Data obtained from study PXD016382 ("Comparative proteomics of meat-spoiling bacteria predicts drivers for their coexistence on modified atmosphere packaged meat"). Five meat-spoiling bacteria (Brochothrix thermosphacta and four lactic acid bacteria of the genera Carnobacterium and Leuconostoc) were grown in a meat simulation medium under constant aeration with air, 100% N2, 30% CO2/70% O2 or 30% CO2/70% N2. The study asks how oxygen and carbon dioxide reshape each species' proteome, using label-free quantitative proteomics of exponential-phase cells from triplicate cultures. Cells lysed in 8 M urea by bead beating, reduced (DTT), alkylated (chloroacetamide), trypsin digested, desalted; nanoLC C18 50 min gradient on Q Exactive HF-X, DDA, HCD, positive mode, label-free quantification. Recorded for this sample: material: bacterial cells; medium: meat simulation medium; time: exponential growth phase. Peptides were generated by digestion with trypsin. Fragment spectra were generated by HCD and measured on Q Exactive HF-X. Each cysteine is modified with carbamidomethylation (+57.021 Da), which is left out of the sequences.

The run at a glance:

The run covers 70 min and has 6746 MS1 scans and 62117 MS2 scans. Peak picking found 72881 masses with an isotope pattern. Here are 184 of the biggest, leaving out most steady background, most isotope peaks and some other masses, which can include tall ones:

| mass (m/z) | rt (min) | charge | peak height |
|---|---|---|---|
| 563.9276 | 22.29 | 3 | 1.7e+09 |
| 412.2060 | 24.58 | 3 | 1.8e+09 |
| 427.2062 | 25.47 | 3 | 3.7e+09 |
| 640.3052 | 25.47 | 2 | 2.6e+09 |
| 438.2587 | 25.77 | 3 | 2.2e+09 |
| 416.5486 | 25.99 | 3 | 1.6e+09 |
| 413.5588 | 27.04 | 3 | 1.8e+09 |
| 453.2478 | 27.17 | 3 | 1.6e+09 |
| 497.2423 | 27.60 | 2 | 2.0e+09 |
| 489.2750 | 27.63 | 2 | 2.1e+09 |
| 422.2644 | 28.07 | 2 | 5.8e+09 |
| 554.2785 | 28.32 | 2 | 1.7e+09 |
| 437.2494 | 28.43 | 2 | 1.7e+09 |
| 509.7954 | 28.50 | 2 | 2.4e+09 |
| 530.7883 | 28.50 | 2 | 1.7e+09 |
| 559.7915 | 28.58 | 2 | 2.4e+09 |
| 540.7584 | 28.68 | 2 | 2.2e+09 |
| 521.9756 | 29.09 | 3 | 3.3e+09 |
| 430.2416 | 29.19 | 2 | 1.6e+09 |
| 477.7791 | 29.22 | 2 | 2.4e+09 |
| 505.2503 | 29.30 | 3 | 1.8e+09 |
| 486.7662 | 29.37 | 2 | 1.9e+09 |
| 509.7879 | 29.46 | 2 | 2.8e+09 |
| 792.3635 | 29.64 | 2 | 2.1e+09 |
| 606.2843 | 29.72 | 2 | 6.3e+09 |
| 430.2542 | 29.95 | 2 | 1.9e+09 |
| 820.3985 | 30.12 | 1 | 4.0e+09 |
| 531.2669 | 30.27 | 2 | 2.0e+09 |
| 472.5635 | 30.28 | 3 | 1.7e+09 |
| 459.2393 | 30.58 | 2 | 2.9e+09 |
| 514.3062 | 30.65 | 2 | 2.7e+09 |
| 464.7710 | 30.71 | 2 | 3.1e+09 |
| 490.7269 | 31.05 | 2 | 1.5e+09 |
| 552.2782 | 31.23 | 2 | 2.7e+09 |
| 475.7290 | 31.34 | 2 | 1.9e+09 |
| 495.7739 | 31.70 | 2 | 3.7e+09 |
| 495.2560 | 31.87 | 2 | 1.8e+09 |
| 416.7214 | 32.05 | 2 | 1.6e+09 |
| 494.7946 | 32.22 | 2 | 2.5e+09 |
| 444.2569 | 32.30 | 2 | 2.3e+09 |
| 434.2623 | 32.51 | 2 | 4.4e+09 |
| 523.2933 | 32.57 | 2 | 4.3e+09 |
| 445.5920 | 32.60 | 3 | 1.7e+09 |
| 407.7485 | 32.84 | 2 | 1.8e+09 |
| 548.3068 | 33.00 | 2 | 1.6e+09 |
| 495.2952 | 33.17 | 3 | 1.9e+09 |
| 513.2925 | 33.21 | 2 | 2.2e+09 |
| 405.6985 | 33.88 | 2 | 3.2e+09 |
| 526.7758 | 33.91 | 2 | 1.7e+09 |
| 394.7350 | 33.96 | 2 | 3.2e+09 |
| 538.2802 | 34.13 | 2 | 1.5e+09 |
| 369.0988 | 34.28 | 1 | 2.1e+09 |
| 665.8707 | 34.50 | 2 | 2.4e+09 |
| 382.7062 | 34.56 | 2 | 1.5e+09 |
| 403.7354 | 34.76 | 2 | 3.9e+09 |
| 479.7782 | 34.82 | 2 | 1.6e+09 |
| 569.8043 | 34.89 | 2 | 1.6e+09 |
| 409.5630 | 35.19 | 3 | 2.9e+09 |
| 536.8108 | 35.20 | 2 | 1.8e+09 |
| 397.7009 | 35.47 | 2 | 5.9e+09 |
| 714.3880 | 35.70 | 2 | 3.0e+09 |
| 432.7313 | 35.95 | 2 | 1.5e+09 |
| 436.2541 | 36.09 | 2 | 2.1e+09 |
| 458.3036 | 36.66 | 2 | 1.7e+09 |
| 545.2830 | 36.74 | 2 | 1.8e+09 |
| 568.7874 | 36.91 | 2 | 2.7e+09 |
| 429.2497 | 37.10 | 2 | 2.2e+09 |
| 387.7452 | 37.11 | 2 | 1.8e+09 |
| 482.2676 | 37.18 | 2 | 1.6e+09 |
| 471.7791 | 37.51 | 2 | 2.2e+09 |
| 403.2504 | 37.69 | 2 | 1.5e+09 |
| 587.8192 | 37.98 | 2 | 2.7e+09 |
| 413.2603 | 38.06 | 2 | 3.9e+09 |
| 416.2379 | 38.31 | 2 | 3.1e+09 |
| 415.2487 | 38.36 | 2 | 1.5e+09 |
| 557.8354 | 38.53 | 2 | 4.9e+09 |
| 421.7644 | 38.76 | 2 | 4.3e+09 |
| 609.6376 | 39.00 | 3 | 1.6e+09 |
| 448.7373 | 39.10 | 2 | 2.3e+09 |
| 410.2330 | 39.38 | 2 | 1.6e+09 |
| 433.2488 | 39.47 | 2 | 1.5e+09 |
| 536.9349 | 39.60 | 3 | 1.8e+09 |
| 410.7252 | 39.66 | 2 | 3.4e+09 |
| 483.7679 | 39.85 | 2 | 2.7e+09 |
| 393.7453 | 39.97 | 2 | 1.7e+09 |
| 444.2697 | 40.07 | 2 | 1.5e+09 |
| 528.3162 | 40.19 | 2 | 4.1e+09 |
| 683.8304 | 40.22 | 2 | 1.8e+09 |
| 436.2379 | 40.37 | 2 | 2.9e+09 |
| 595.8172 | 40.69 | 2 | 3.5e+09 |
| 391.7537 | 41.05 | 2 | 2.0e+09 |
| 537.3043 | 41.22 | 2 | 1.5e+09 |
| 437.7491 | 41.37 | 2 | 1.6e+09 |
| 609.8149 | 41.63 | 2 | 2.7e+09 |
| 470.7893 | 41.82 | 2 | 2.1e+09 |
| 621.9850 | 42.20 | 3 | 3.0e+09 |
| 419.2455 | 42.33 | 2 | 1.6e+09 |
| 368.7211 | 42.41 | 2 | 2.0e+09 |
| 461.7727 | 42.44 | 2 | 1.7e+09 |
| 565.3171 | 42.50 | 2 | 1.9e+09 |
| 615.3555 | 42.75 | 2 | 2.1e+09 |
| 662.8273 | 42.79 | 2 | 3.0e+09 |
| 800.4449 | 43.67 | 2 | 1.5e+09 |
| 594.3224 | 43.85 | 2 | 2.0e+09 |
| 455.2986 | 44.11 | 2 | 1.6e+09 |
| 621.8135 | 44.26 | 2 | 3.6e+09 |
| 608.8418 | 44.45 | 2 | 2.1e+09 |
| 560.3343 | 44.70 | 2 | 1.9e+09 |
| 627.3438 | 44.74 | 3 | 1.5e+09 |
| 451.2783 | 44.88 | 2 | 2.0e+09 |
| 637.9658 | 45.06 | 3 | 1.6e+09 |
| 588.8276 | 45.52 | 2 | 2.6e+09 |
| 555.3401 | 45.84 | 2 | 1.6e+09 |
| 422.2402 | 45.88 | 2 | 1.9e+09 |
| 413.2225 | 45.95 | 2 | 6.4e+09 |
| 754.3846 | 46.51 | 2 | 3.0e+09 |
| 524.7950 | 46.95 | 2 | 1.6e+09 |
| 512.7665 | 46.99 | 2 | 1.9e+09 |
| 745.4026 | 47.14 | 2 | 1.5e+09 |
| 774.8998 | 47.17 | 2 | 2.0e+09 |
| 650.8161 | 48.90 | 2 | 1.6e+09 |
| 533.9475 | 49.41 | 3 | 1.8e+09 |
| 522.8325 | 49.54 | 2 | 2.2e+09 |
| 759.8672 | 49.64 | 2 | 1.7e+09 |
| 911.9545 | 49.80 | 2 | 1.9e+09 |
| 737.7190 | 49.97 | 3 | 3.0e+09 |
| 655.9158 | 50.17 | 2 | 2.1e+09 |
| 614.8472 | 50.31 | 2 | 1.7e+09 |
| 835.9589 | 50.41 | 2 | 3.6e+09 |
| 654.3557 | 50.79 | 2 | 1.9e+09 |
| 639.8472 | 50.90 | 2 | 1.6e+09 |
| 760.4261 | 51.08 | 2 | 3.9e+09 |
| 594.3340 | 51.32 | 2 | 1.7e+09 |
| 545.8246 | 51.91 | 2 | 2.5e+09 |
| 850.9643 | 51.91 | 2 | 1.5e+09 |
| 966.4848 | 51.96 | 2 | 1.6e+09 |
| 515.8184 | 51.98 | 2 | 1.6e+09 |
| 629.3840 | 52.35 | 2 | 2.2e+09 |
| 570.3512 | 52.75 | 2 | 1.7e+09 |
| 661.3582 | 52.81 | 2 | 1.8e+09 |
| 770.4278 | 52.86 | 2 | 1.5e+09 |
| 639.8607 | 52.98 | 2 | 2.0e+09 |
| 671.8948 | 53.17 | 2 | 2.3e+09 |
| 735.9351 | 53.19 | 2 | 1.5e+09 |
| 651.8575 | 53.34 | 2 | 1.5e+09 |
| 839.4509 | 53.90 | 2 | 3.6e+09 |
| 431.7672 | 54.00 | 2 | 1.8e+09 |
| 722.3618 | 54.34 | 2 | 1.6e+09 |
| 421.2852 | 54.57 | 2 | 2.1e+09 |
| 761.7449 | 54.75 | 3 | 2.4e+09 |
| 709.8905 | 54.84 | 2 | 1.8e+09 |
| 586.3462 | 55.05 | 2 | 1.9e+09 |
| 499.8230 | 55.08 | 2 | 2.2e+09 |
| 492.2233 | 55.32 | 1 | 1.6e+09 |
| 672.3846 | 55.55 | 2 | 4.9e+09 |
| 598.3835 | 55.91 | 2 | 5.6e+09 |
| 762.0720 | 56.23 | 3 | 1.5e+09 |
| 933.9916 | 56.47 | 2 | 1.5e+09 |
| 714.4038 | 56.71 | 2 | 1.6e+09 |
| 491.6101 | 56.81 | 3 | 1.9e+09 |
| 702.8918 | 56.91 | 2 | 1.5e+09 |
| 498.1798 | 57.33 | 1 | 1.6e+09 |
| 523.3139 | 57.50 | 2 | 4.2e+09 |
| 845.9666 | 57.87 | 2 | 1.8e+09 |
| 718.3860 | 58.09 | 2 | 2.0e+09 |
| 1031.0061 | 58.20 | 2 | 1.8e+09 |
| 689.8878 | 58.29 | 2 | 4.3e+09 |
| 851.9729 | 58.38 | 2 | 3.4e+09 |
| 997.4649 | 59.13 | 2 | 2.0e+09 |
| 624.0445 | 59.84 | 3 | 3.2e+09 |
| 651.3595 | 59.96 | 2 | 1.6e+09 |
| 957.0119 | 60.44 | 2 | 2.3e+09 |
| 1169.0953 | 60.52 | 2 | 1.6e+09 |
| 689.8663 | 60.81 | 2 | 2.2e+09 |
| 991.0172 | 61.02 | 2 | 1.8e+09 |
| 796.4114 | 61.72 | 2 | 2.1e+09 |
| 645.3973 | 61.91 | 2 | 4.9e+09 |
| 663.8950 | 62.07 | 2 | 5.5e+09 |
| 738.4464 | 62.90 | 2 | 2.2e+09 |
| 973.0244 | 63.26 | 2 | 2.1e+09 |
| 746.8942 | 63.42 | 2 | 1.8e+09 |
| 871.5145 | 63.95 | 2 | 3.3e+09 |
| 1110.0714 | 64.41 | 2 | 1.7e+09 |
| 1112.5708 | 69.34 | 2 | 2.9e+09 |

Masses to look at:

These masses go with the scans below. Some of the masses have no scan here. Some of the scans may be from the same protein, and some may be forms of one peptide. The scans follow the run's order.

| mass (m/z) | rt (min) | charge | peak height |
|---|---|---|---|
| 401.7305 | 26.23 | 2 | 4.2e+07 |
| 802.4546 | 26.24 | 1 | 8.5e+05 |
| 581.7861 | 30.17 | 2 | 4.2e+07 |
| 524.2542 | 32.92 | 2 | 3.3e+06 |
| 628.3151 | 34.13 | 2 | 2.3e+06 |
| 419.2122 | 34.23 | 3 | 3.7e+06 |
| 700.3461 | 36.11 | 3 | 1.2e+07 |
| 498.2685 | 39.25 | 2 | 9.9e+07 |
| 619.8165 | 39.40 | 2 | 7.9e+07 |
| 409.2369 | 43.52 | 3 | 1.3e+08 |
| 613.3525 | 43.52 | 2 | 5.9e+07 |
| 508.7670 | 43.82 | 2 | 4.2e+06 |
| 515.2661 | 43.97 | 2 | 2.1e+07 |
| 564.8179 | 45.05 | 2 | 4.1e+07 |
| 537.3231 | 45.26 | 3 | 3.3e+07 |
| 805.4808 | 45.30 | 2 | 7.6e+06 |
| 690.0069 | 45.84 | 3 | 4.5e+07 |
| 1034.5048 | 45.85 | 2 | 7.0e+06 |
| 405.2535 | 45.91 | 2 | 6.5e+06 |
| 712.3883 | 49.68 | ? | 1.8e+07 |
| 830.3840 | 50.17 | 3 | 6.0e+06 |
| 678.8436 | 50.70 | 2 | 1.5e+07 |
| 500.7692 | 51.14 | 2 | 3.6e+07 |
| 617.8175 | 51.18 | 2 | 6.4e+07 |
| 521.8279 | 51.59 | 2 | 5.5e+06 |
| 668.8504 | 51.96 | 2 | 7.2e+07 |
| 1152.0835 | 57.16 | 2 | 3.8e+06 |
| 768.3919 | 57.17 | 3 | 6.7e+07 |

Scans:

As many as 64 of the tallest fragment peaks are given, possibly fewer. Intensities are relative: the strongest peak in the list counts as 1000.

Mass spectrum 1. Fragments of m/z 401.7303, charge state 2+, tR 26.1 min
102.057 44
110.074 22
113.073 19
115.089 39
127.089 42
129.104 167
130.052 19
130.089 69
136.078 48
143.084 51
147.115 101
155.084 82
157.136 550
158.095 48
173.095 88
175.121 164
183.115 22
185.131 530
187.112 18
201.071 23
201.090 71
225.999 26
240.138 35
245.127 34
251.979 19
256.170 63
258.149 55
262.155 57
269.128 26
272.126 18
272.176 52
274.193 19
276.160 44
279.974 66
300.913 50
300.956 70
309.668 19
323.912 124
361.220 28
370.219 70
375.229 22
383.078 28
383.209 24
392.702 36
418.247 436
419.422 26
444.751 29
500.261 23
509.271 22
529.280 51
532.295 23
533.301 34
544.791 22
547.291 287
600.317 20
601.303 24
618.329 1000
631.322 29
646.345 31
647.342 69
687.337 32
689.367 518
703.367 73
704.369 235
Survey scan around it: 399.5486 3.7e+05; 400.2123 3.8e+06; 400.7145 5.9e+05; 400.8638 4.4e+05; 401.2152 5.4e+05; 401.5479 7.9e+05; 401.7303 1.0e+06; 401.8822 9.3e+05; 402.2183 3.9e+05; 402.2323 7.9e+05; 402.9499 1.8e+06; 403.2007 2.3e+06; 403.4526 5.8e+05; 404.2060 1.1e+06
Peak identities: y1 +R = 175.12, y2 +S = 262.16, y3 +V = 361.22, y4 +G = 418.25, y5 +E = 547.29, y6 +A = 618.33, y6++ = 309.67, y7 +A = 689.37, b2 +LA = 185.13, b3 +A = 256.17, y1-NH3 = 158.10, y2-NH3 = 245.13, y5-H2O = 529.28, y6-H2O = 600.32, y6-NH3 = 601.30, a2 = 157.14, internal AA-CO = 115.09, internal AA = 143.08, internal AE-CO = 173.10, internal VS = 187.11, internal AE = 201.09, internal AAE = 272.13, E immonium = 102.06
Interpretation: LAAEGVSR (99%)
From: Valine--tRNA ligase (valS, A0A7Z8CWU0)

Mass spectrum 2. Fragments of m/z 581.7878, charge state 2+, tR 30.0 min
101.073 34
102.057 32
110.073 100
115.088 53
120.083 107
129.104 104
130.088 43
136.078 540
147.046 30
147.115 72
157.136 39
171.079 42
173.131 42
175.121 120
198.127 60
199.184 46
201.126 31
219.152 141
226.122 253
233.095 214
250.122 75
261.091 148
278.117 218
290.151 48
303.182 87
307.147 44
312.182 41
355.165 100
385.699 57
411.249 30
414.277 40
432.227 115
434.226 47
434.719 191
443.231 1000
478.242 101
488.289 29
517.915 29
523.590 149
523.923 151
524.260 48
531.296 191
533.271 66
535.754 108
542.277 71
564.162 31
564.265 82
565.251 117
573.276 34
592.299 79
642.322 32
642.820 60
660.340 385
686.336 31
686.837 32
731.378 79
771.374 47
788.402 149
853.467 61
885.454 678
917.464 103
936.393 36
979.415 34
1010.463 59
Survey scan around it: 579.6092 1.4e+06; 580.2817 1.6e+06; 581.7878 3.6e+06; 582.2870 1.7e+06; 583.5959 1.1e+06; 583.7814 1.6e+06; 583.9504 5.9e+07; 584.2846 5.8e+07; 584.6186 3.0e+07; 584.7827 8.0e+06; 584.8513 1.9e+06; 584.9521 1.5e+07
Peak identities: y1 +R = 175.12, y3 +AG = 303.18, y4 +E = 432.23, y5 +V = 531.30, y6 +E = 660.34, y7 +Q = 788.40, y8 +P = 885.45, y8++ = 443.23, b2 +YN = 278.12, y7-NH3 = 771.37, y7-H2O++ = 385.70, y8-H2O++ = 434.23, y8-NH3++ = 434.72, b2-NH3 = 261.09, a2 = 250.12, prec-NH3++ = 573.28, internal PQ-CO = 198.13, internal PQ = 226.12, internal PQE = 355.17, Q immonium = 101.07, E immonium = 102.06, Y immonium = 136.08
Interpretation: YNPQEVEAGR (99%)
From: Valine--tRNA ligase (valS, A0A7Z8CWU0)

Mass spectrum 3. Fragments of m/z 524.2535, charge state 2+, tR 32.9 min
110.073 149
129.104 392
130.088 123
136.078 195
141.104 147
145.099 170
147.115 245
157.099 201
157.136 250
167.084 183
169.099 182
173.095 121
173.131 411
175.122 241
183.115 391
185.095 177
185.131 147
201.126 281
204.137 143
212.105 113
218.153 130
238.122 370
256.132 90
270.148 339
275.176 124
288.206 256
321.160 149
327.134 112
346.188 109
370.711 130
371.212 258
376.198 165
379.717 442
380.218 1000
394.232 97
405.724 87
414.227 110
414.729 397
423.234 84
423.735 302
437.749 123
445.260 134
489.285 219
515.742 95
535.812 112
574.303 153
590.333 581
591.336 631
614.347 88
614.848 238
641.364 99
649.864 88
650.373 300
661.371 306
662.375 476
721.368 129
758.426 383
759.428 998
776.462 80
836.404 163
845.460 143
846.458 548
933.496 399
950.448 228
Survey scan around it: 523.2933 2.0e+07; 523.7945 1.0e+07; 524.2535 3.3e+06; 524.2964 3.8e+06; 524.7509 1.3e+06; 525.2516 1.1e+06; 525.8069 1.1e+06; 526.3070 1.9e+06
Peak identities: y1 +R = 175.12, y3 +GN = 346.19, y4 +V = 445.26, y5 +E = 574.30, y6 +F = 721.37, y7 +D = 836.40, y8 +N = 950.45, b2 +PN = 212.11, b3 +D = 327.13, prec-NH3++ = 515.74
Interpretation: PNDFEVGNR (90%)
From: Valine--tRNA ligase (valS, A0A7Z8CWU0)

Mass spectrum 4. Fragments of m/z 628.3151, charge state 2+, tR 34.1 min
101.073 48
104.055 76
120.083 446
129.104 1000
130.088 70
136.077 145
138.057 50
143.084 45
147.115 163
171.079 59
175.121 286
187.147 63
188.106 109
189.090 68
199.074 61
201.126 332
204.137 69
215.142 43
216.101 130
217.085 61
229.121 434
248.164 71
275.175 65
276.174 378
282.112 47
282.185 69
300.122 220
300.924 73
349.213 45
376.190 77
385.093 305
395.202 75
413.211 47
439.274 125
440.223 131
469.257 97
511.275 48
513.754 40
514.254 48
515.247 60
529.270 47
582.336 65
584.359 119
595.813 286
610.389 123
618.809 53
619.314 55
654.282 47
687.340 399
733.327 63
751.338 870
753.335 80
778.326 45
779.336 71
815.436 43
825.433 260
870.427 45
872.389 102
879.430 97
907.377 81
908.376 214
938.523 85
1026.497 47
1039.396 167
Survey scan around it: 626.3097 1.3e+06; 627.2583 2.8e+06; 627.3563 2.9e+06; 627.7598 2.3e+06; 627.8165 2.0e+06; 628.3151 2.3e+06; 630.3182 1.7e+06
Peak identities: y1 +K = 147.12, y2 +T = 248.16, y3 +M(+15.99) = 395.20, y6 +SGD = 654.28, y7 +P = 751.34, y8 +K = 879.43, y8++ = 440.22, y9 +F = 1026.50, y9++ = 513.75, b2 +DL = 229.12, b3 +F = 376.19, y1-H2O = 129.10, y1-NH3 = 130.09, y7-CH4SO = 687.34, y7-H2O = 733.33, y8-CH4SO = 815.44, a2 = 201.13, prec-CH4SO++ = 595.81, prec-H2O++ = 618.81, M immonium = 104.06, F immonium = 120.08, y9++ iso1 = 514.25, prec-H2O++ iso1 = 619.31
Interpretation: DLFKPSGDM(+15.99)TK at M+1 (99%)
From: Valine--tRNA ligase (valS, A0A7Z8CWU0)

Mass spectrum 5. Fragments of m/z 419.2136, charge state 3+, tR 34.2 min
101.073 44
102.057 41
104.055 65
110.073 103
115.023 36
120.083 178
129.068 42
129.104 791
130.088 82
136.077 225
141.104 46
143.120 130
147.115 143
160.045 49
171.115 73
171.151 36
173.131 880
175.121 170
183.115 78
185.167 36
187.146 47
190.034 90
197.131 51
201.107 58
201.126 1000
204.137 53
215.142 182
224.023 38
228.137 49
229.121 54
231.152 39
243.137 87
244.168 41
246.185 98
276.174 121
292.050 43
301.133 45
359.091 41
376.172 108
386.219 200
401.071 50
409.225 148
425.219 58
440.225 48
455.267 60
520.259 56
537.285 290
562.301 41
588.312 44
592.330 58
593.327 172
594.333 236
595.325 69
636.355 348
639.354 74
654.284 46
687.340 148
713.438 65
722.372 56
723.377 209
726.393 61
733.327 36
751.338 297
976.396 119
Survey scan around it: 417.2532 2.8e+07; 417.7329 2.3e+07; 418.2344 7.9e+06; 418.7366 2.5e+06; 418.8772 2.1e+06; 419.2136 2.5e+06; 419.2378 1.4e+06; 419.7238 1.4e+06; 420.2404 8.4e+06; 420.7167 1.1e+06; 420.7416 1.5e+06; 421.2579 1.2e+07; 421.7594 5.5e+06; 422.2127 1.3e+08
Peak identities: y1 +K = 147.12, y6 = 654.28, y7 +P = 751.34, y7++ = 376.17, y8++ +K = 440.23, b2 +DL = 229.12, y1-H2O = 129.10, y1-NH3 = 130.09, y7-CH4SO = 687.34, y7-H2O = 733.33, a2 = 201.13, M immonium = 104.06, F immonium = 120.08
Interpretation: DLFKPSGDM(+15.99)TK at M+1 (80%); something else (20%)
From: Valine--tRNA ligase (valS, A0A7Z8CWU0), if the peptide is right

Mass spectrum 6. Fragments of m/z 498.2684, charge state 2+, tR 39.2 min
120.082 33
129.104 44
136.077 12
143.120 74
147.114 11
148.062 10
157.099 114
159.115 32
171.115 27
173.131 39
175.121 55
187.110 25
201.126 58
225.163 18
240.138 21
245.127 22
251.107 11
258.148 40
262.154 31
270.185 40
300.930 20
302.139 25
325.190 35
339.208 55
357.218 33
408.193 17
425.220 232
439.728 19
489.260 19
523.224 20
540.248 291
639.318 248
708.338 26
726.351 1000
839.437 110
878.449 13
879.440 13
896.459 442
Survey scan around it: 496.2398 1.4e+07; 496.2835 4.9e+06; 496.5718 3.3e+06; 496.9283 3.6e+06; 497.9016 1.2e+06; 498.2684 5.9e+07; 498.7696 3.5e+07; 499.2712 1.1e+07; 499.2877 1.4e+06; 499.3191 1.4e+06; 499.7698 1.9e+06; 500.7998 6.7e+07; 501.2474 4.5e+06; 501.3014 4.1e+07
Peak identities: y1 +R = 175.12, y2 +S = 262.15, y3 +Y = 425.22, y4 +D = 540.25, y5 +V = 639.32, y6 +S = 726.35, y7 +I = 839.44, y8 +G = 896.46, b2 +VG = 157.10, b3 +I = 270.19, b4 +S = 357.22, y2-NH3 = 245.13, y3-NH3 = 408.19, y4-NH3 = 523.22, y6-H2O = 708.34, y8-H2O = 878.45, y8-NH3 = 879.44, y8-H2O++ = 439.73, b4-H2O = 339.21, a2 = 129.10, prec-H2O++ = 489.26, internal GI-CO = 143.12, internal SV-CO = 159.12, internal GI = 171.12, internal IS-CO = 173.13, internal SV = 187.11, internal IS = 201.13, internal GIS-H2O = 240.14, internal YS = 251.11, internal GIS = 258.15, internal SVD = 302.14, Y immonium = 136.08
Interpretation: VGISVDYSR (99%)
From: Valine--tRNA ligase (valS, A0A7Z8CWU0)

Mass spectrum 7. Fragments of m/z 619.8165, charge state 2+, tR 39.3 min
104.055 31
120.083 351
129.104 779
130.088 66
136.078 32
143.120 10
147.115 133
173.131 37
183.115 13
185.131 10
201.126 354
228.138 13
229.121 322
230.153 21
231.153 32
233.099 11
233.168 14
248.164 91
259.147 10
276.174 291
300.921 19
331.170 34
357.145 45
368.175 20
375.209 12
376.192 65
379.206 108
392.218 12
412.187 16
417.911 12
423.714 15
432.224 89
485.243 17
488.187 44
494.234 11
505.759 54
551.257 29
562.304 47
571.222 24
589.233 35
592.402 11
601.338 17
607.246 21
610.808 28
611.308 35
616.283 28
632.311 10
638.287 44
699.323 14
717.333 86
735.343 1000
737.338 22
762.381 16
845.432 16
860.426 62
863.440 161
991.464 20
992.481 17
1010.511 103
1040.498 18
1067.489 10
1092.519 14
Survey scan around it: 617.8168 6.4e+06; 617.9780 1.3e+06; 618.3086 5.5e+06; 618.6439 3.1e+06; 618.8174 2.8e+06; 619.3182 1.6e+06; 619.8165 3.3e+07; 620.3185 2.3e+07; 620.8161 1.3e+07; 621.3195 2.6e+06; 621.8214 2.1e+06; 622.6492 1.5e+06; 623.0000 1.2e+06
Peak identities: y1 +K = 147.12, y2 +T = 248.16, y3 +M = 379.21, y4 +D = 494.23, y5 +G = 551.26, y6 +S = 638.29, y7 +P = 735.34, y7++ = 368.18, y8 +K = 863.44, y8++ = 432.22, y9 +F = 1010.51, y9++ = 505.76, y10++ +L = 562.30, b2 +DL = 229.12, b3 +F = 376.19, b5 +KP = 601.34, b8 +SGD = 860.43, b9 +M = 991.46, b10 +T = 1092.52, y1-H2O = 129.10, y1-NH3 = 130.09, y2-H2O = 230.15, y7-H2O = 717.33, y8-H2O = 845.43, y8-NH3++ = 423.71, a2 = 201.13, prec-H2O++ = 610.81, prec-NH3++ = 611.31, internal MT = 233.10, internal FK = 276.17, internal PSGD = 357.15, internal PSGDM = 488.19, internal PSGDMT = 589.23, M immonium = 104.06, F immonium = 120.08
Interpretation: DLFKPSGDMTK (99%)
From: Valine--tRNA ligase (valS, A0A7Z8CWU0)

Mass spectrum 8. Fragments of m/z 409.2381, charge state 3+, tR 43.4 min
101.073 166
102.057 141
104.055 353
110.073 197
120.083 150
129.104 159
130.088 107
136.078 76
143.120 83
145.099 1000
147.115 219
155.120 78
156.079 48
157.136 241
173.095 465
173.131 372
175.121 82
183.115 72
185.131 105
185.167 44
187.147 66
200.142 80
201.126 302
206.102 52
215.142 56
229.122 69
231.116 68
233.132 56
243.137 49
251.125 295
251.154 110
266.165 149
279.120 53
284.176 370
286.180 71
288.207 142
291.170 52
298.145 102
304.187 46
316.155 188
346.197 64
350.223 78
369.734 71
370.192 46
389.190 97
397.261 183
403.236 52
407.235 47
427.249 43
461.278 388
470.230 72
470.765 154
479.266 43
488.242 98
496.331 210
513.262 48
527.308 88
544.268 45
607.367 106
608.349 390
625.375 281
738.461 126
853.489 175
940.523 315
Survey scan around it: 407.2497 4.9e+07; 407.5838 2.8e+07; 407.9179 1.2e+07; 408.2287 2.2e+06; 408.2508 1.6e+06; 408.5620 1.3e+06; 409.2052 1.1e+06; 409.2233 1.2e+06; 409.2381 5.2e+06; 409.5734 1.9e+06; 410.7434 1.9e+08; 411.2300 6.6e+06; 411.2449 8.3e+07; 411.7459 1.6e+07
Peak identities: y1 +K = 147.12, y2 +H = 284.18, y3 +I = 397.26, y4 +V = 496.33, y5 +E = 625.38, y6 +I = 738.46, y6++ = 369.73, y7 +D = 853.49, y7++ = 427.25, y8 +S = 940.52, y8++ = 470.77, y9++ +L = 527.31, b2 +TA = 173.10, b3 +L = 286.18, b5 +SD = 488.24, y1-H2O = 129.10, y1-NH3 = 130.09, y2-H2O = 266.17, y5-H2O = 607.37, y5-NH3 = 608.35, y5-H2O++ = 304.19, b5-H2O = 470.23, a2 = 145.10, prec-H2O+++ = 403.24, internal AL-CO = 157.14, internal LS-CO = 173.13, internal LS-H2O = 183.12, internal AL = 185.13, internal LS = 201.13, internal IE-CO = 215.14, internal DI = 229.12, internal IE = 243.14, internal IH = 251.15, internal LSD-H2O = 298.15, internal LSD = 316.16, internal VIH = 350.22, internal EVIH = 479.27, E immonium = 102.06, H immonium = 110.07
Interpretation: TALSDIEVIHK (99%)
From: Valine--tRNA ligase (valS, A0A7Z8CWU0)

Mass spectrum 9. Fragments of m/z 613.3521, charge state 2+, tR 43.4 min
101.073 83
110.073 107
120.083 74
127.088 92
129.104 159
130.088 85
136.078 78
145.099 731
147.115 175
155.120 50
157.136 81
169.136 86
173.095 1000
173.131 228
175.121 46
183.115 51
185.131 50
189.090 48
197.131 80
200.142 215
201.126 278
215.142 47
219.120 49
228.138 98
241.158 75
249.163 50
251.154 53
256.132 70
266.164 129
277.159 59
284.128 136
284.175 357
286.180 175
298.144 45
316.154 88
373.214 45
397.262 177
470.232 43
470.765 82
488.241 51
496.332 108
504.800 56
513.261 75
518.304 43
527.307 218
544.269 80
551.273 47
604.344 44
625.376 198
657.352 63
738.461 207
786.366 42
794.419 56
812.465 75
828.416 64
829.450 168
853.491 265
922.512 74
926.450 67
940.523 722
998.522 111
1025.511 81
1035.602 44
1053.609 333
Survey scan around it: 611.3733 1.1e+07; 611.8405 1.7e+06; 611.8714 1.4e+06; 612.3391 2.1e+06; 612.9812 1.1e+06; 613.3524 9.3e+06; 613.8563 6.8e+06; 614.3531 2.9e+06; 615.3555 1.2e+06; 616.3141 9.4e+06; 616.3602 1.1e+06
Same neutral mass as scan 8, in a different charge state and at about the same time. Recurring here: that scan's y3, y4, y5, y6, y7, y8, y8++ and y9++.
Peak identities: y1 +K = 147.12, y2 +H = 284.18, y3 +I = 397.26, y4 +V = 496.33, y5 +E = 625.38, y6 +I = 738.46, y7 +D = 853.49, y8 +S = 940.52, y8++ = 470.77, y9 +L = 1053.61, y9++ = 527.31, b2 +TA = 173.10, b3 +L = 286.18, b4 +S = 373.21, b5 +D = 488.24, y1-H2O = 129.10, y1-NH3 = 130.09, y2-H2O = 266.16, y8-H2O = 922.51, y9-H2O = 1035.60, y9-H2O++ = 518.30, b5-H2O = 470.23, a2 = 145.10, prec-H2O++ = 604.34, internal AL-CO = 157.14, internal LS-CO = 173.13, internal LS-H2O = 183.12, internal AL = 185.13, internal LS = 201.13, internal IH = 251.15, internal LSD-H2O = 298.14, internal LSD = 316.15, H immonium = 110.07
Interpretation: TALSDIEVIHK (99%)
From: Valine--tRNA ligase (valS, A0A7Z8CWU0)

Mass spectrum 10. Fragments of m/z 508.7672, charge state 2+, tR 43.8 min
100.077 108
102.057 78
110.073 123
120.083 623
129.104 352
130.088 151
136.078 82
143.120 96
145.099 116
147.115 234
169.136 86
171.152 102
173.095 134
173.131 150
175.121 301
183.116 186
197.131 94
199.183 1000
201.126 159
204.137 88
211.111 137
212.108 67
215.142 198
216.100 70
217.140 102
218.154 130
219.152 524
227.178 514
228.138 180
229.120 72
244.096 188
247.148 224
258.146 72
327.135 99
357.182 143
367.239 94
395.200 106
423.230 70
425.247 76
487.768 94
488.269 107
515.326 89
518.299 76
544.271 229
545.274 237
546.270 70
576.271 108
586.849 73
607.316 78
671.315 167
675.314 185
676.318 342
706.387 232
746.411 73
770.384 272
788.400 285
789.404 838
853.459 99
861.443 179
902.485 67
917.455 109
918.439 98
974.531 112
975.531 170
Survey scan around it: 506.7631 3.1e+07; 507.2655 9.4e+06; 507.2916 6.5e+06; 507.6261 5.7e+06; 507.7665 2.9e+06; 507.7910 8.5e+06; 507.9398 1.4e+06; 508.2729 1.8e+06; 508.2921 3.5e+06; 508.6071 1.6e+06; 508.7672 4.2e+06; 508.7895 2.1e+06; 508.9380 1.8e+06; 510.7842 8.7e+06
Peak identities: y1 +K = 147.12, y3 +FE = 423.23, y5 +TM(+15.99) = 671.32, y6 +V = 770.38, y7 +F = 917.46, b2 +VF = 247.15, y1-H2O = 129.10, y1-NH3 = 130.09, y2-H2O = 258.15, y5-CH4SO = 607.32, y6-CH4SO = 706.39, y7-CH4SO = 853.46, a2 = 219.15, E immonium = 102.06, F immonium = 120.08
Interpretation: VFVTM(+15.99)FEK (99%)
From: Valine--tRNA ligase (valS, A0A7Z8CWU0)

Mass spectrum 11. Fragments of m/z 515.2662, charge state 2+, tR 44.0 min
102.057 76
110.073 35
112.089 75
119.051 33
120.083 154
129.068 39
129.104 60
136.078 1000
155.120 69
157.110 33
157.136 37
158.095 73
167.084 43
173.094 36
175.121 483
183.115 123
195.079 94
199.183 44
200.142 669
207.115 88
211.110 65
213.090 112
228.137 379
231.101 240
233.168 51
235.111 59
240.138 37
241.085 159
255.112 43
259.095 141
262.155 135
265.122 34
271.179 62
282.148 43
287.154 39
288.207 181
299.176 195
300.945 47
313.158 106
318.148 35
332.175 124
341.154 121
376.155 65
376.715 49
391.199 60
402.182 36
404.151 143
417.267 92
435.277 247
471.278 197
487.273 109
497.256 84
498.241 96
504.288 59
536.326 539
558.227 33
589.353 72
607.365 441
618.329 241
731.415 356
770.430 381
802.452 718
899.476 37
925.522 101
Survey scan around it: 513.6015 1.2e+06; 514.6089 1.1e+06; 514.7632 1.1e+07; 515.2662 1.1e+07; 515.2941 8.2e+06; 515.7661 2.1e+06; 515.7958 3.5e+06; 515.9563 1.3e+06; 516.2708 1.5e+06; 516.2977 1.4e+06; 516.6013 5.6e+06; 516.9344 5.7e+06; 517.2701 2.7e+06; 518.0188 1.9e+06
Peak identities: y1 +R = 175.12, y2 +I = 288.21, y3 +F = 435.28, y4 +T = 536.33, y5 +A = 607.37, y6 +Y = 770.43, y7 +E = 899.48, b2 +EE = 259.10, y1-H2O = 157.11, y1-NH3 = 158.10, y2-NH3 = 271.18, y3-H2O = 417.27, y5-H2O = 589.35, y6-H2O++ = 376.72, b2-H2O = 241.09, b3-H2O = 404.15, a1 = 102.06, a2 = 231.10, internal AT = 173.09, internal YA-CO = 207.12, internal YA = 235.11, R-NH3 immonium = 112.09, F immonium = 120.08, Y immonium = 136.08
Interpretation: EEYATFIR at M+1 (99%)
From: Valine--tRNA ligase (valS, A0A7Z8CWU0)

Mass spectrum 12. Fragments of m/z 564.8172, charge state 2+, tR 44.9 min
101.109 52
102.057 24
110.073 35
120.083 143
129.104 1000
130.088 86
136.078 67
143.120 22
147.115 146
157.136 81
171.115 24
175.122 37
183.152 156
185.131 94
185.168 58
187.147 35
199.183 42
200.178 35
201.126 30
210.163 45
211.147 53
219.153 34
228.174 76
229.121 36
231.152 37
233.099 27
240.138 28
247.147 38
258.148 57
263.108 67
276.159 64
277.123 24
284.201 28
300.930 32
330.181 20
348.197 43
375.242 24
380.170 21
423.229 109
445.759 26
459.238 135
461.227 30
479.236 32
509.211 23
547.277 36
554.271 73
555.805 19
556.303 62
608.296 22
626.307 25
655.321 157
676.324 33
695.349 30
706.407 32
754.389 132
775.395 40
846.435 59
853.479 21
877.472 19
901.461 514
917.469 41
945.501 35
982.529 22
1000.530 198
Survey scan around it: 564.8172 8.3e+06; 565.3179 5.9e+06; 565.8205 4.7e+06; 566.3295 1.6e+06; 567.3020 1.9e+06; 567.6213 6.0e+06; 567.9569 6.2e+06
Peak identities: y1 +K = 147.12, y2 +E = 276.16, y3 +F = 423.23, y4 +M = 554.27, y5 +T = 655.32, y6 +V = 754.39, y7 +F = 901.46, y8 +V = 1000.53, b2 +KV = 228.17, b3 +F = 375.24, b6 +VTM = 706.41, b7 +F = 853.48, b8 +E = 982.53, y1-H2O = 129.10, y1-NH3 = 130.09, y2-H2O = 258.15, b2-H2O = 210.16, b2-NH3 = 211.15, a1 = 101.11, a2 = 200.18, prec-NH3++ = 556.30, internal VT = 201.13, internal VF-CO = 219.15, internal TM = 233.10, internal VF = 247.15, internal FE = 277.12, internal FVT = 348.20, internal TMF = 380.17, internal FVTM = 479.24, internal TMFE = 509.21, E immonium = 102.06, F immonium = 120.08
Interpretation: KVFVTMFEK (99%)
From: Valine--tRNA ligase (valS, A0A7Z8CWU0)
Likely interfering peptide: ALVAVEGDIDK, 2+, precursor 565.32. Ions: b2 = 185.13, b3 = 284.20, y5 = 547.28, y6 = 676.32, y7 = 775.40, y8 = 846.44, y9 = 945.50

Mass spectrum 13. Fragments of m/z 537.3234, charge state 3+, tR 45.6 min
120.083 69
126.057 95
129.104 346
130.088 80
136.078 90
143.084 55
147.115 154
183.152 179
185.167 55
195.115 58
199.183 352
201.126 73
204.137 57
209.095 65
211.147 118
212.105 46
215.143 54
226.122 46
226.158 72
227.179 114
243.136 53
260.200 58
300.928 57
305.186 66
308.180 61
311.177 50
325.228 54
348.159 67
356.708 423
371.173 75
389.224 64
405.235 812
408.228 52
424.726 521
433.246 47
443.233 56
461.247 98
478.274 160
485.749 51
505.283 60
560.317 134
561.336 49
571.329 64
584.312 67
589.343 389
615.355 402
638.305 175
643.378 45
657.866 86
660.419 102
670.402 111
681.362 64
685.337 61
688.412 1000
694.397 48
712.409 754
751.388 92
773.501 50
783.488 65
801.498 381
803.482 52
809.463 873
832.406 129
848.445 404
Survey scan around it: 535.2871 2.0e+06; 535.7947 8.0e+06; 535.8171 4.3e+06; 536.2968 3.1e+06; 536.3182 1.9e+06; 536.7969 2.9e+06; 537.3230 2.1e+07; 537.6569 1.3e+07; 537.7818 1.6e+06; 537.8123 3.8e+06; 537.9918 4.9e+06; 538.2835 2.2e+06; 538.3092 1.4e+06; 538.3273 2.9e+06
Peak identities: y1 +K = 147.12, y2 +G = 204.14, y3 +T = 305.19, y6 +PNV = 615.36, y6++ = 308.18, y7 +P = 712.41, y7++ = 356.71, y8 +P = 809.46, y8++ = 405.24, b2 +KP = 226.16, b3 +Y = 389.22, b3++ = 195.12, b5 +SI = 589.34, b6 +V = 688.41, b7 +I = 801.50, y1-H2O = 129.10, y1-NH3 = 130.09, y7-H2O = 694.40, b5-H2O = 571.33, b6-H2O = 670.40, b7-H2O = 783.49, a6 = 660.42, a7 = 773.50, internal IP-CO = 183.15, internal SI = 201.13, internal IP = 211.15, internal PN = 212.11, internal PNV = 311.18, internal PYS = 348.16, internal PPNV = 408.23, internal PYSI = 461.25, internal PPPNV = 505.28, internal PYSIV = 560.32, Y immonium = 136.08
Interpretation: KPYSIVIPPPNVTGK (99%)
From: Valine--tRNA ligase (valS, A0A7Z8CWU0)
Likely interfering peptide: IIPLCPYAK, 2+, precursor 537.81. Ions: b2 = 227.18, y4 = 478.27, y5 = 638.31, y6 = 751.39, y7 = 848.45

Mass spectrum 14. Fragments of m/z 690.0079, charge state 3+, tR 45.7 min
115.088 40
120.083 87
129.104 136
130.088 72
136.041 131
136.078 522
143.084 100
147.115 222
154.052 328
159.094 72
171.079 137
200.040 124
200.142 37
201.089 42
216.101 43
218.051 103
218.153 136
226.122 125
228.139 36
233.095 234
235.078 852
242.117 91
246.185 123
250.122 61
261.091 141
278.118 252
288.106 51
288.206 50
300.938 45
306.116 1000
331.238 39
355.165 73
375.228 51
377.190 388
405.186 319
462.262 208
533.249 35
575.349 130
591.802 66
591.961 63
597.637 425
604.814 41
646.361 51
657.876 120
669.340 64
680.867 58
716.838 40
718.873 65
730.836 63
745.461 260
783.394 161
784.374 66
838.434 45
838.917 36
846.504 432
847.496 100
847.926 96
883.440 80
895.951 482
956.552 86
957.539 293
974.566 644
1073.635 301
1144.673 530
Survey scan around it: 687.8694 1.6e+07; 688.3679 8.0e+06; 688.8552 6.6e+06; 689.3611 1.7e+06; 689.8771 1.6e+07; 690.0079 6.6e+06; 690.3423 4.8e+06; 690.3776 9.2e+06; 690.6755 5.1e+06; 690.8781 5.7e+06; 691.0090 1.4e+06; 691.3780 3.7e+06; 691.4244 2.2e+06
Peak identities: y1 +K = 147.12, y2 +A = 218.15, y3 +I = 331.24, y5 +EW = 646.36, y10++ = 604.81, y11++ +E = 669.34, y12++ +V = 718.87, y13++ +E = 783.39, y15++ +PQ = 895.95, y15+++ = 597.64, b2 +YN = 278.12, y1-H2O = 129.10, y1-NH3 = 130.09, y2-H2O = 200.14, y14-NH3++ = 838.92, b2-NH3 = 261.09, a2 = 250.12, internal PQE = 355.17, Y immonium = 136.08, W immonium = 159.09
Interpretation: YNPQEVEAGRYDEWIAK (99%)
From: Valine--tRNA ligase (valS, A0A7Z8CWU0)
Likely interfering peptide: SM(+15.99)AVQTGLLSEVK, 2+, precursor 689.88. Ions: b2 = 235.08, y2 = 246.19, b3 = 306.12, y3 = 375.23, b4 = 405.19, y4 = 462.26, b5 = 533.25, y5 = 575.35, y7 = 745.46, y8 = 846.50, y9 = 974.57, y10 = 1073.64, y11 = 1144.67

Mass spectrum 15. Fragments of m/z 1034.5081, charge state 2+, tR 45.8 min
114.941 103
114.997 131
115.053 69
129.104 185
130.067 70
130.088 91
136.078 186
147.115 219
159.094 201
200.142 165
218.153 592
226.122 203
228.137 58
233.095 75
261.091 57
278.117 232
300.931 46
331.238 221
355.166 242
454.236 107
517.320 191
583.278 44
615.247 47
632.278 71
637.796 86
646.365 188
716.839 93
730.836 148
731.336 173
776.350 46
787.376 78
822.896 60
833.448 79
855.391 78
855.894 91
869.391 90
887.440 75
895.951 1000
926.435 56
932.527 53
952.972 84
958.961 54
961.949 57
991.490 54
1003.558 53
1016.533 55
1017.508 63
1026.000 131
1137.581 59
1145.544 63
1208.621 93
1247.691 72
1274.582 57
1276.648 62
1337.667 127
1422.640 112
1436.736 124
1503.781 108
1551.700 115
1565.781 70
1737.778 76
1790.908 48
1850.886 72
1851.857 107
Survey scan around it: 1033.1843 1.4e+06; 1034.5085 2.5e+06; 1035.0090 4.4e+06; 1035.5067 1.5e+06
The same neutral mass as scan 14, at another charge and at about the same time. Shared peaks include scan 14's b2, y1, y2, y3, y5 and y15++.
Peak identities: y1 +K = 147.12, y2 +A = 218.15, y3 +I = 331.24, y4 +W = 517.32, y5 +E = 646.37, y9 = 1137.58, y10 +A = 1208.62, y11 +E = 1337.67, y12 +V = 1436.74, y13 +E = 1565.78, y15 +PQ = 1790.91, y15++ = 895.95, y16++ +N = 952.97, b2 +YN = 278.12, b5 +PQE = 632.28, b12 = 1422.64, b13 +E = 1551.70, b13++ = 776.35, b14 +W = 1737.78, b14++ = 869.39, y1-H2O = 129.10, y1-NH3 = 130.09, y2-H2O = 200.14, y15-NH3++ = 887.44, b2-NH3 = 261.09, b5-NH3 = 615.25, prec-NH3++ = 1026.00, internal PQ = 226.12, internal PQE = 355.17, internal PQEV = 454.24, internal PQEVE = 583.28, Y immonium = 136.08, W immonium = 159.09
Interpretation: YNPQEVEAGRYDEWIAK (99%)
From: Valine--tRNA ligase (valS, A0A7Z8CWU0)

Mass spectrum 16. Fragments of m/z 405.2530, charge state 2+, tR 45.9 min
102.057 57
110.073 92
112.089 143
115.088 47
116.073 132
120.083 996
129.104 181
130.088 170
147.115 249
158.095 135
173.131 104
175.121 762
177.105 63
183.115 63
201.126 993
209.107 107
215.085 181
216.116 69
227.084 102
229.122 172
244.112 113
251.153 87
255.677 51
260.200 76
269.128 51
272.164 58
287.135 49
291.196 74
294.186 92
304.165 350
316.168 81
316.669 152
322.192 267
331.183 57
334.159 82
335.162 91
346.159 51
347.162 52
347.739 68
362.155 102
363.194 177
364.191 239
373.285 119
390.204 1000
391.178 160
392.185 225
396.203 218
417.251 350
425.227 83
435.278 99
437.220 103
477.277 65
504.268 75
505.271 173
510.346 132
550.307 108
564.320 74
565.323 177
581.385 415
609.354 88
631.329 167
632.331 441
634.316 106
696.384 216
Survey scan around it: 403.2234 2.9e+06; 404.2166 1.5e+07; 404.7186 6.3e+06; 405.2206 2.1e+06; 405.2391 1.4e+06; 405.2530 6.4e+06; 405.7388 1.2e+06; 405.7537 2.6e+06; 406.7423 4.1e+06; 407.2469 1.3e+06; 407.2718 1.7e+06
Peak identities: y1 +K = 147.12, y2 +I = 260.20, y3 +L = 373.29, y4 +H = 510.35, y4++ = 255.68, b4 = 437.22, b5 +L = 550.31, y1-H2O = 129.10, y1-NH3 = 130.09, a1 = 102.06, a3 = 272.16, H immonium = 110.07
Interpretation: ELGHLIK (90%)
From: a variant or close relative of Valine--tRNA ligase (valS, A0A7Z8CWU0)

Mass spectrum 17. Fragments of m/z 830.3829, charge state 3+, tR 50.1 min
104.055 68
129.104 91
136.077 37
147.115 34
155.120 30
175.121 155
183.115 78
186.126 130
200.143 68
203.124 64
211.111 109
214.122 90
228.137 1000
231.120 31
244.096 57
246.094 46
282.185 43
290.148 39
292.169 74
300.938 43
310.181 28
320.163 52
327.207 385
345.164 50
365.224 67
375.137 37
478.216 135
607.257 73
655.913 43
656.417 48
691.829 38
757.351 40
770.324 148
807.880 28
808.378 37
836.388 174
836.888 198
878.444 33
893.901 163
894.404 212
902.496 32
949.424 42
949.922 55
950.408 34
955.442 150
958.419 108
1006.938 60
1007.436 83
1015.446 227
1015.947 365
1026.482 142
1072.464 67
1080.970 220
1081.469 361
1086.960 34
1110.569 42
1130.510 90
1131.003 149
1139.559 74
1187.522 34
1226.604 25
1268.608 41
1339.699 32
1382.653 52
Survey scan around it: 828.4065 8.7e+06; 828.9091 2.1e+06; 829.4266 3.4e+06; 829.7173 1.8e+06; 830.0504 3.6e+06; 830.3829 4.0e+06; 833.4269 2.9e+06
Peak identities: y1 +R = 175.12, y2 +D = 290.15, y4 +GM = 478.22, y5 +E = 607.26, y6 +Y = 770.32, y8 +GK = 955.44, y9 +A = 1026.48, y10 +L = 1139.56, y11 +E = 1268.61, y12 +N = 1382.65, y12++ = 691.83, y13++ +M = 757.35, y14++ +T = 807.88, y15++ +G = 836.39, y16++ +D = 893.90, y17++ +E = 958.42, y18++ +N = 1015.45, y19++ +M = 1080.97, y20++ +V = 1130.51, y21++ +N = 1187.52, b2 +IN = 228.14, b3 +V = 327.21, y17-H2O++ = 949.42, y18-NH3++ = 1006.94, y19-NH3++ = 1072.46, b2-NH3 = 211.11, b3-NH3 = 310.18, a2 = 200.14, internal GK = 186.13, internal VM-CO = 203.12, internal NV = 214.12, internal VM = 231.12, internal NE = 244.10, internal MN = 246.09, internal KY = 292.17, internal NVM = 345.16, internal MNE = 375.14, M immonium = 104.06, Y immonium = 136.08, y14++ iso1 = 808.38, y15++ iso1 = 836.89, y16++ iso1 = 894.40, y17-H2O++ iso1 = 949.92, y18-NH3++ iso1 = 1007.44, y18++ iso1 = 1015.95, y19++ iso1 = 1081.47, y20++ iso1 = 1131.00
Interpretation: INVMNEDGTMNELAGKYEGMDR at M+2 (99%)
From: Valine--tRNA ligase (valS, A0A7Z8CWU0)

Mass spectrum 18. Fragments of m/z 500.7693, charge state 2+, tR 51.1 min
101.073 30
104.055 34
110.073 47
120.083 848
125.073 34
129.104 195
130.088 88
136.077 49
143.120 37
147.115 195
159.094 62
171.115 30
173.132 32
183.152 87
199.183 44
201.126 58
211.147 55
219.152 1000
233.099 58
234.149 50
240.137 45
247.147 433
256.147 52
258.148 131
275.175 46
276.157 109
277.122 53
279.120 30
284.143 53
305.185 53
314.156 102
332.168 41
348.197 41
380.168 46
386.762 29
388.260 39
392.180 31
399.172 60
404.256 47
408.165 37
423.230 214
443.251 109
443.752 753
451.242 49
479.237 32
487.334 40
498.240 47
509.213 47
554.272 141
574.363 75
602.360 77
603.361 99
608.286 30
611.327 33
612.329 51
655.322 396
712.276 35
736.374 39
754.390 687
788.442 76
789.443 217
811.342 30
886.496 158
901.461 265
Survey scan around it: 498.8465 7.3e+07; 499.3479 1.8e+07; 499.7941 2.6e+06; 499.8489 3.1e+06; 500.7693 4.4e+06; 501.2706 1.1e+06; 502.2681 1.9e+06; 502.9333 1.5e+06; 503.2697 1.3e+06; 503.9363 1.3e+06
Relative to scan 10, the neutral mass is about 16.00 Da lighter. Shared peaks include that scan's b2, y1 and y3. Moved by the same mass: scan 10's y5 to 655.32, y6 to 754.39, y7 to 901.46.
Peak identities: y1 +K = 147.12, y2 +E = 276.16, y3 +F = 423.23, y4 +M = 554.27, y5 +T = 655.32, y6 +V = 754.39, y7 +F = 901.46, b2 +VF = 247.15, y1-H2O = 129.10, y1-NH3 = 130.09, y2-H2O = 258.15, y6-H2O = 736.37, a2 = 219.15, internal VT-CO = 173.13, internal VT = 201.13, internal TM = 233.10, internal FE = 277.12, internal MF = 279.12, internal VTM-H2O = 314.16, internal VTM = 332.17, internal FVT = 348.20, internal TMF = 380.17, internal MFE = 408.17, internal FVTM = 479.24, internal TMFE = 509.21, M immonium = 104.06, F immonium = 120.08
Interpretation: VFVTMFEK (99%)
From: Valine--tRNA ligase (valS, A0A7Z8CWU0)
Likely interfering peptide: IPWDVLQK, 2+, precursor 499.79. Ions: b2 = 211.15, y2 = 275.18, y3 = 388.26, y4 = 487.33, y5 = 602.36, b5 = 611.33, y6 = 788.44

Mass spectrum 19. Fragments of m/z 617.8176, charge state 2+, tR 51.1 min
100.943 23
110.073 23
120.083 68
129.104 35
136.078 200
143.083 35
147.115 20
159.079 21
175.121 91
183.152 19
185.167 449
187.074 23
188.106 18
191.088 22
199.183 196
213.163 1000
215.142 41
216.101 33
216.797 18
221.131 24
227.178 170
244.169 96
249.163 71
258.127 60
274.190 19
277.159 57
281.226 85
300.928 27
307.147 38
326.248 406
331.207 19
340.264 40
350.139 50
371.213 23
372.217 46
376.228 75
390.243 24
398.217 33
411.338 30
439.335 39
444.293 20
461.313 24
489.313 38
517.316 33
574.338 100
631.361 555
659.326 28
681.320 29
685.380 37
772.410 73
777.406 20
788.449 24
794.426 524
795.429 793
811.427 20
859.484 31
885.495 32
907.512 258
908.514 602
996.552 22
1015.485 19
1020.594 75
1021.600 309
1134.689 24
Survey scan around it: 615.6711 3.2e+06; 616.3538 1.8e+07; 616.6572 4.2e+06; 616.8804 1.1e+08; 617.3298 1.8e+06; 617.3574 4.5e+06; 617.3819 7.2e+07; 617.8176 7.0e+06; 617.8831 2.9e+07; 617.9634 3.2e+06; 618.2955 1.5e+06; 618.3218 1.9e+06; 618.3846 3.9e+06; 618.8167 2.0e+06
Peak identities: y1 +K = 147.12, y2 +P = 244.17, y5 +NWD = 659.33, y6 +I = 772.41, y7 +I = 885.50, b2 +GE = 187.07, b3 +Y = 350.14, y1-H2O = 129.10, a2 = 159.08, Y immonium = 136.08
Interpretation: GEYIINWDPK (90%)
From: Valine--tRNA ligase (valS, A0A7Z8CWU0)
Likely interfering peptide: VLILYGGGSVVR, 2+, precursor 616.88. Ions: y1 = 175.12, b2 = 213.16, y2 = 274.19, b3 = 326.25, b4 = 439.34, y5 = 517.32, y6 = 574.34, y7 = 631.36, y8 = 794.43, y9 = 907.51, y10 = 1020.59

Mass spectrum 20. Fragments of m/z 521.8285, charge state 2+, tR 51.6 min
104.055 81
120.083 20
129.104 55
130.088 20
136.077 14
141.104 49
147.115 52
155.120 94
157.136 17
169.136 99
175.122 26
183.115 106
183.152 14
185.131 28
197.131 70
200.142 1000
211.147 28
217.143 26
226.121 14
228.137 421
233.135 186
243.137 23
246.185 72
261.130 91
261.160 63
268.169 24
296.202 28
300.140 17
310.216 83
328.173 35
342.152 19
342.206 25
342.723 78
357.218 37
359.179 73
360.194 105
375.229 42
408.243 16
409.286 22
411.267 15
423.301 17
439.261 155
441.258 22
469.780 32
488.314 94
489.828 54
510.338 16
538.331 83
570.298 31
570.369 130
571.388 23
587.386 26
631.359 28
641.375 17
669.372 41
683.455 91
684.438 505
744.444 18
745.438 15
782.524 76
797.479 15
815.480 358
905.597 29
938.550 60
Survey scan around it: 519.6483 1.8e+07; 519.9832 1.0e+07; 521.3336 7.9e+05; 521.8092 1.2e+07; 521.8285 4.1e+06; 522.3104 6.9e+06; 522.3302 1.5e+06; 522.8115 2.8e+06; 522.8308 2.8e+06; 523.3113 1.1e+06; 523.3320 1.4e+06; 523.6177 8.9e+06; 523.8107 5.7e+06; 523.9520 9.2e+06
Peak identities: y1 +K = 147.12, y2 +N = 261.16, y5 +PIV = 570.37, y6 +L = 683.46, y7 +V = 782.52, b2 +M(+15.99)L = 261.13, y1-H2O = 129.10, y1-NH3 = 130.09, b2-CH4SO = 197.13, b3-CH4SO = 296.20, b4-CH4SO = 409.29, a2 = 233.14, prec-CH4SO++ = 489.83, M immonium = 104.06
Interpretation: M(+15.99)LVLPIVNK (99%)
From: Valine--tRNA ligase (valS, A0A7Z8CWU0)

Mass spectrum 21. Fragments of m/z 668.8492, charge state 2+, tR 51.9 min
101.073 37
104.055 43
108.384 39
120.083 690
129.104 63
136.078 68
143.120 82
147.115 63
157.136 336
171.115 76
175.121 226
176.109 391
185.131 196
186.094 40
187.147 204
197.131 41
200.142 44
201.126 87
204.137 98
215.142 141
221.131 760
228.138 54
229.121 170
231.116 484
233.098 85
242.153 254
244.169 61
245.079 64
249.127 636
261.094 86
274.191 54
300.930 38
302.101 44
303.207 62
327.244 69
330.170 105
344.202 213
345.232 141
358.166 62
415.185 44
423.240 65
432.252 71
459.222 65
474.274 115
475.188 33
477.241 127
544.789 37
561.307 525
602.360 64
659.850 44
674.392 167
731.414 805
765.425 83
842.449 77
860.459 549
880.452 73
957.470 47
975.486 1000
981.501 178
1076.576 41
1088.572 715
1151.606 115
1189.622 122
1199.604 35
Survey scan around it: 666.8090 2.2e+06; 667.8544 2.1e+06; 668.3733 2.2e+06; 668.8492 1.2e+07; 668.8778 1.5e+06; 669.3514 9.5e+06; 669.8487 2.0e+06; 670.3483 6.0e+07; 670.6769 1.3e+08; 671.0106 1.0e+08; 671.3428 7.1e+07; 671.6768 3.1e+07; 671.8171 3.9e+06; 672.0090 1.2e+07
Peak identities: y1 +R = 175.12, y2 +V = 274.19, y3 +A = 345.23, y4 +E = 474.27, y5 +S = 561.31, y6 +L = 674.39, y7 +G = 731.41, y8 +E = 860.46, y9 +D = 975.49, y10 +L = 1088.57, y10++ = 544.79, y11 +T = 1189.62, b2 +FT = 249.13, b4 +LD = 477.24, y8-H2O = 842.45, y9-H2O = 957.47, b2-H2O = 231.12, b3-H2O = 344.20, a2 = 221.13, prec-H2O++ = 659.85, internal GL-CO = 143.12, internal GL = 171.12, internal TL-CO = 187.15, internal TL-H2O = 197.13, internal LS = 201.13, internal TL = 215.14, internal LD = 229.12, internal DE = 245.08, internal DEG = 302.10, internal TLD = 330.17, internal LDE = 358.17, internal LDEG = 415.19, F immonium = 120.08
Interpretation: FTLDEGLSEAVR (99%)
From: Valine--tRNA ligase (valS, A0A7Z8CWU0)

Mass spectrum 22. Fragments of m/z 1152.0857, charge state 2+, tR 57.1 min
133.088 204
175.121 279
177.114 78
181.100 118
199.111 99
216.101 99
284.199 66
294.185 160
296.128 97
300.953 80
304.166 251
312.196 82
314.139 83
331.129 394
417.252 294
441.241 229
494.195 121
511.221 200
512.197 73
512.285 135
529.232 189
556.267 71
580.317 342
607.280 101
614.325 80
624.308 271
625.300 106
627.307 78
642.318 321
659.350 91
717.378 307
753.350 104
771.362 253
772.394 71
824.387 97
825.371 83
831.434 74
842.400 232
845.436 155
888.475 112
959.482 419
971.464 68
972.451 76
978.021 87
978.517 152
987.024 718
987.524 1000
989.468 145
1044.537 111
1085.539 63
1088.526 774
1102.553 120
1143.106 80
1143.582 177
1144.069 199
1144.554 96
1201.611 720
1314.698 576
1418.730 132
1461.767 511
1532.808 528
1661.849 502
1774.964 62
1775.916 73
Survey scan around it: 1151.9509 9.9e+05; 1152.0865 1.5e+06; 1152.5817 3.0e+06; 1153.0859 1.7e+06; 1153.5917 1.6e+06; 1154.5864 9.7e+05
Peak identities: y1 +R = 175.12, y2 +E = 304.17, y3 +I = 417.25, y4 +Y = 580.32, y5 +H = 717.38, y6 +Q = 845.44, y7 +N = 959.48, y8 +E = 1088.53, y9 +I = 1201.61, y10 +L = 1314.70, y11 +F = 1461.77, y12 +A = 1532.81, y13 +E = 1661.85, y13++ = 831.43, y16++ +PTI = 987.02, y17++ +D = 1044.54, b2 +TN = 216.10, b3 +D = 331.13, b5 +PT = 529.23, b6 +I = 642.32, b7 +E = 771.36, b8 +A = 842.40, b9 +F = 989.47, b10 +L = 1102.55, y16-H2O++ = 978.02, y16-NH3++ = 978.52, b5-H2O = 511.22, b6-H2O = 624.31, b7-H2O = 753.35, b8-H2O = 824.39, b8-NH3 = 825.37, b9-H2O = 971.46, b9-NH3 = 972.45, b10-NH3 = 1085.54, a6 = 614.33, internal PT-H2O = 181.10, internal PT = 199.11, internal PTI-H2O = 294.19, internal DPT-H2O = 296.13, internal PTI = 312.20, internal DPT = 314.14, internal PTIE = 441.24, internal PTIEAF = 659.35, y16++ iso1 = 987.52
Interpretation: TNDPTIEAFLIENQHYIER (99%)
From: a variant or close relative of Valine--tRNA ligase (valS, A0A7Z8CWU0)

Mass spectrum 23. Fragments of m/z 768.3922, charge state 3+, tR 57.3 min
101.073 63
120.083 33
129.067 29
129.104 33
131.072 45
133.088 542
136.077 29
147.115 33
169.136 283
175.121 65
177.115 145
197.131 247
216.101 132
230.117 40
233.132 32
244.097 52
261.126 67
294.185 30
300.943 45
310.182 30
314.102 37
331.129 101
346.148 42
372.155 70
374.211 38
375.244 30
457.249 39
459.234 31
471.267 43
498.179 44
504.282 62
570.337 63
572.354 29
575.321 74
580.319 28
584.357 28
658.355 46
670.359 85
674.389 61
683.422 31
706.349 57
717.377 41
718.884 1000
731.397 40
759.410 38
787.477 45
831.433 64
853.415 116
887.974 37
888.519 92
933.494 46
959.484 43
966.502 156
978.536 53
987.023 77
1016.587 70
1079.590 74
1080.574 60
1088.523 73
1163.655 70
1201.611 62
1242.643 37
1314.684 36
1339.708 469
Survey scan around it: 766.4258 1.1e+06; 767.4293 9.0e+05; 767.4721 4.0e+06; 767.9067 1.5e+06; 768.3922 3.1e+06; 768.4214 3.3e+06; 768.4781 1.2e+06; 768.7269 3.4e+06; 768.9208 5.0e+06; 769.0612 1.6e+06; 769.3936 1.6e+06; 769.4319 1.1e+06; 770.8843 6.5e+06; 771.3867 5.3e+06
The same neutral mass as scan 22, at another charge and at about the same time. Shared peaks include scan 22's y4, y5, y7, y8, y9, y10, y13++ and y16++.
Peak identities: y1 +R = 175.12, y4 +YIE = 580.32, y5 +H = 717.38, y7 +NQ = 959.48, y8 +E = 1088.52, y9 +I = 1201.61, y10 +L = 1314.68, y11++ +F = 731.40, y13++ +EA = 831.43, y14++ +I = 887.97, y16++ +PT = 987.02, y16+++ = 658.36, b2 +TN = 216.10, b3 +D = 331.13, b3-NH3 = 314.10, b15-H2O++ = 853.42, Q immonium = 101.07, F immonium = 120.08, Y immonium = 136.08
Interpretation: TNDPTIEAFLIENQHYIER (99%)
From: a variant or close relative of Valine--tRNA ligase (valS, A0A7Z8CWU0)
Likely interfering peptide: VPPYIIFSDESLR, 2+, precursor 768.42. Ions: b2 = 197.13, b3 = 294.19, b4 = 457.25, y4 = 504.28, b5 = 570.34, b6 = 683.42, y6 = 706.35, y8 = 966.50, y9 = 1079.59, y11 = 1339.71

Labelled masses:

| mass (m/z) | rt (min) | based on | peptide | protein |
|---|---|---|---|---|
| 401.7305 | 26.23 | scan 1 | LAAEGVSR | valS |
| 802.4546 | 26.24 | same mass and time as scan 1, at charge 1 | LAAEGVSR | valS |
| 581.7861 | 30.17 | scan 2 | YNPQEVEAGR | valS |
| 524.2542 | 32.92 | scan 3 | PNDFEVGNR | valS |
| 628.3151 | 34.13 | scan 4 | DLFKPSGDM(+15.99)TK at M+1 | valS |
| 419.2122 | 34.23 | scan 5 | DLFKPSGDM(+15.99)TK at M+1 (uncertain) | valS, if the peptide is right |
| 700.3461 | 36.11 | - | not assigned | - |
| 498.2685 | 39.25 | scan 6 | VGISVDYSR | valS |
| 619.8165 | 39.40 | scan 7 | DLFKPSGDMTK | valS |
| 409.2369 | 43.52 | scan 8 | TALSDIEVIHK | valS |
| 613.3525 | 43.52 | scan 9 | TALSDIEVIHK | valS |
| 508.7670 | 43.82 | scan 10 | VFVTM(+15.99)FEK | valS |
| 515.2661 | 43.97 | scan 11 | EEYATFIR at M+1 | valS |
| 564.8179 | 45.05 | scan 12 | KVFVTMFEK | valS |
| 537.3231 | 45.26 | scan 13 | KPYSIVIPPPNVTGK | valS |
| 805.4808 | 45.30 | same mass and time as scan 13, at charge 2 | KPYSIVIPPPNVTGK | valS |
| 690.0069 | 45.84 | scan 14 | YNPQEVEAGRYDEWIAK | valS |
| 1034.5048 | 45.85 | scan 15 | YNPQEVEAGRYDEWIAK | valS |
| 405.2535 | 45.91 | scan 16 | ELGHLIK | a variant or close relative of valS |
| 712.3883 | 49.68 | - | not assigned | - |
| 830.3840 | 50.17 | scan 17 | INVMNEDGTMNELAGKYEGMDR at M+2 | valS |
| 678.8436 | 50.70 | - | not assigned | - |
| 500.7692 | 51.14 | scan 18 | VFVTMFEK | valS |
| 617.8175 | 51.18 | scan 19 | GEYIINWDPK | valS |
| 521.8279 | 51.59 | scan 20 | M(+15.99)LVLPIVNK | valS |
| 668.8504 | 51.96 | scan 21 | FTLDEGLSEAVR | valS |
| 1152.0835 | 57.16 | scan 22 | TNDPTIEAFLIENQHYIER | a variant or close relative of valS |
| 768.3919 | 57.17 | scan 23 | TNDPTIEAFLIENQHYIER | a variant or close relative of valS |

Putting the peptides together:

- Scans 1, 2, 3, 4, 6, 7, 8, 9, 10, 11, 12, 13, 14, 15, 16, 17, 18, 19, 20, 21, 22 and 23: 17 peptides of Valine--tRNA ligase (valS, A0A7Z8CWU0) or of its close relatives. Scan 5 may belong here too.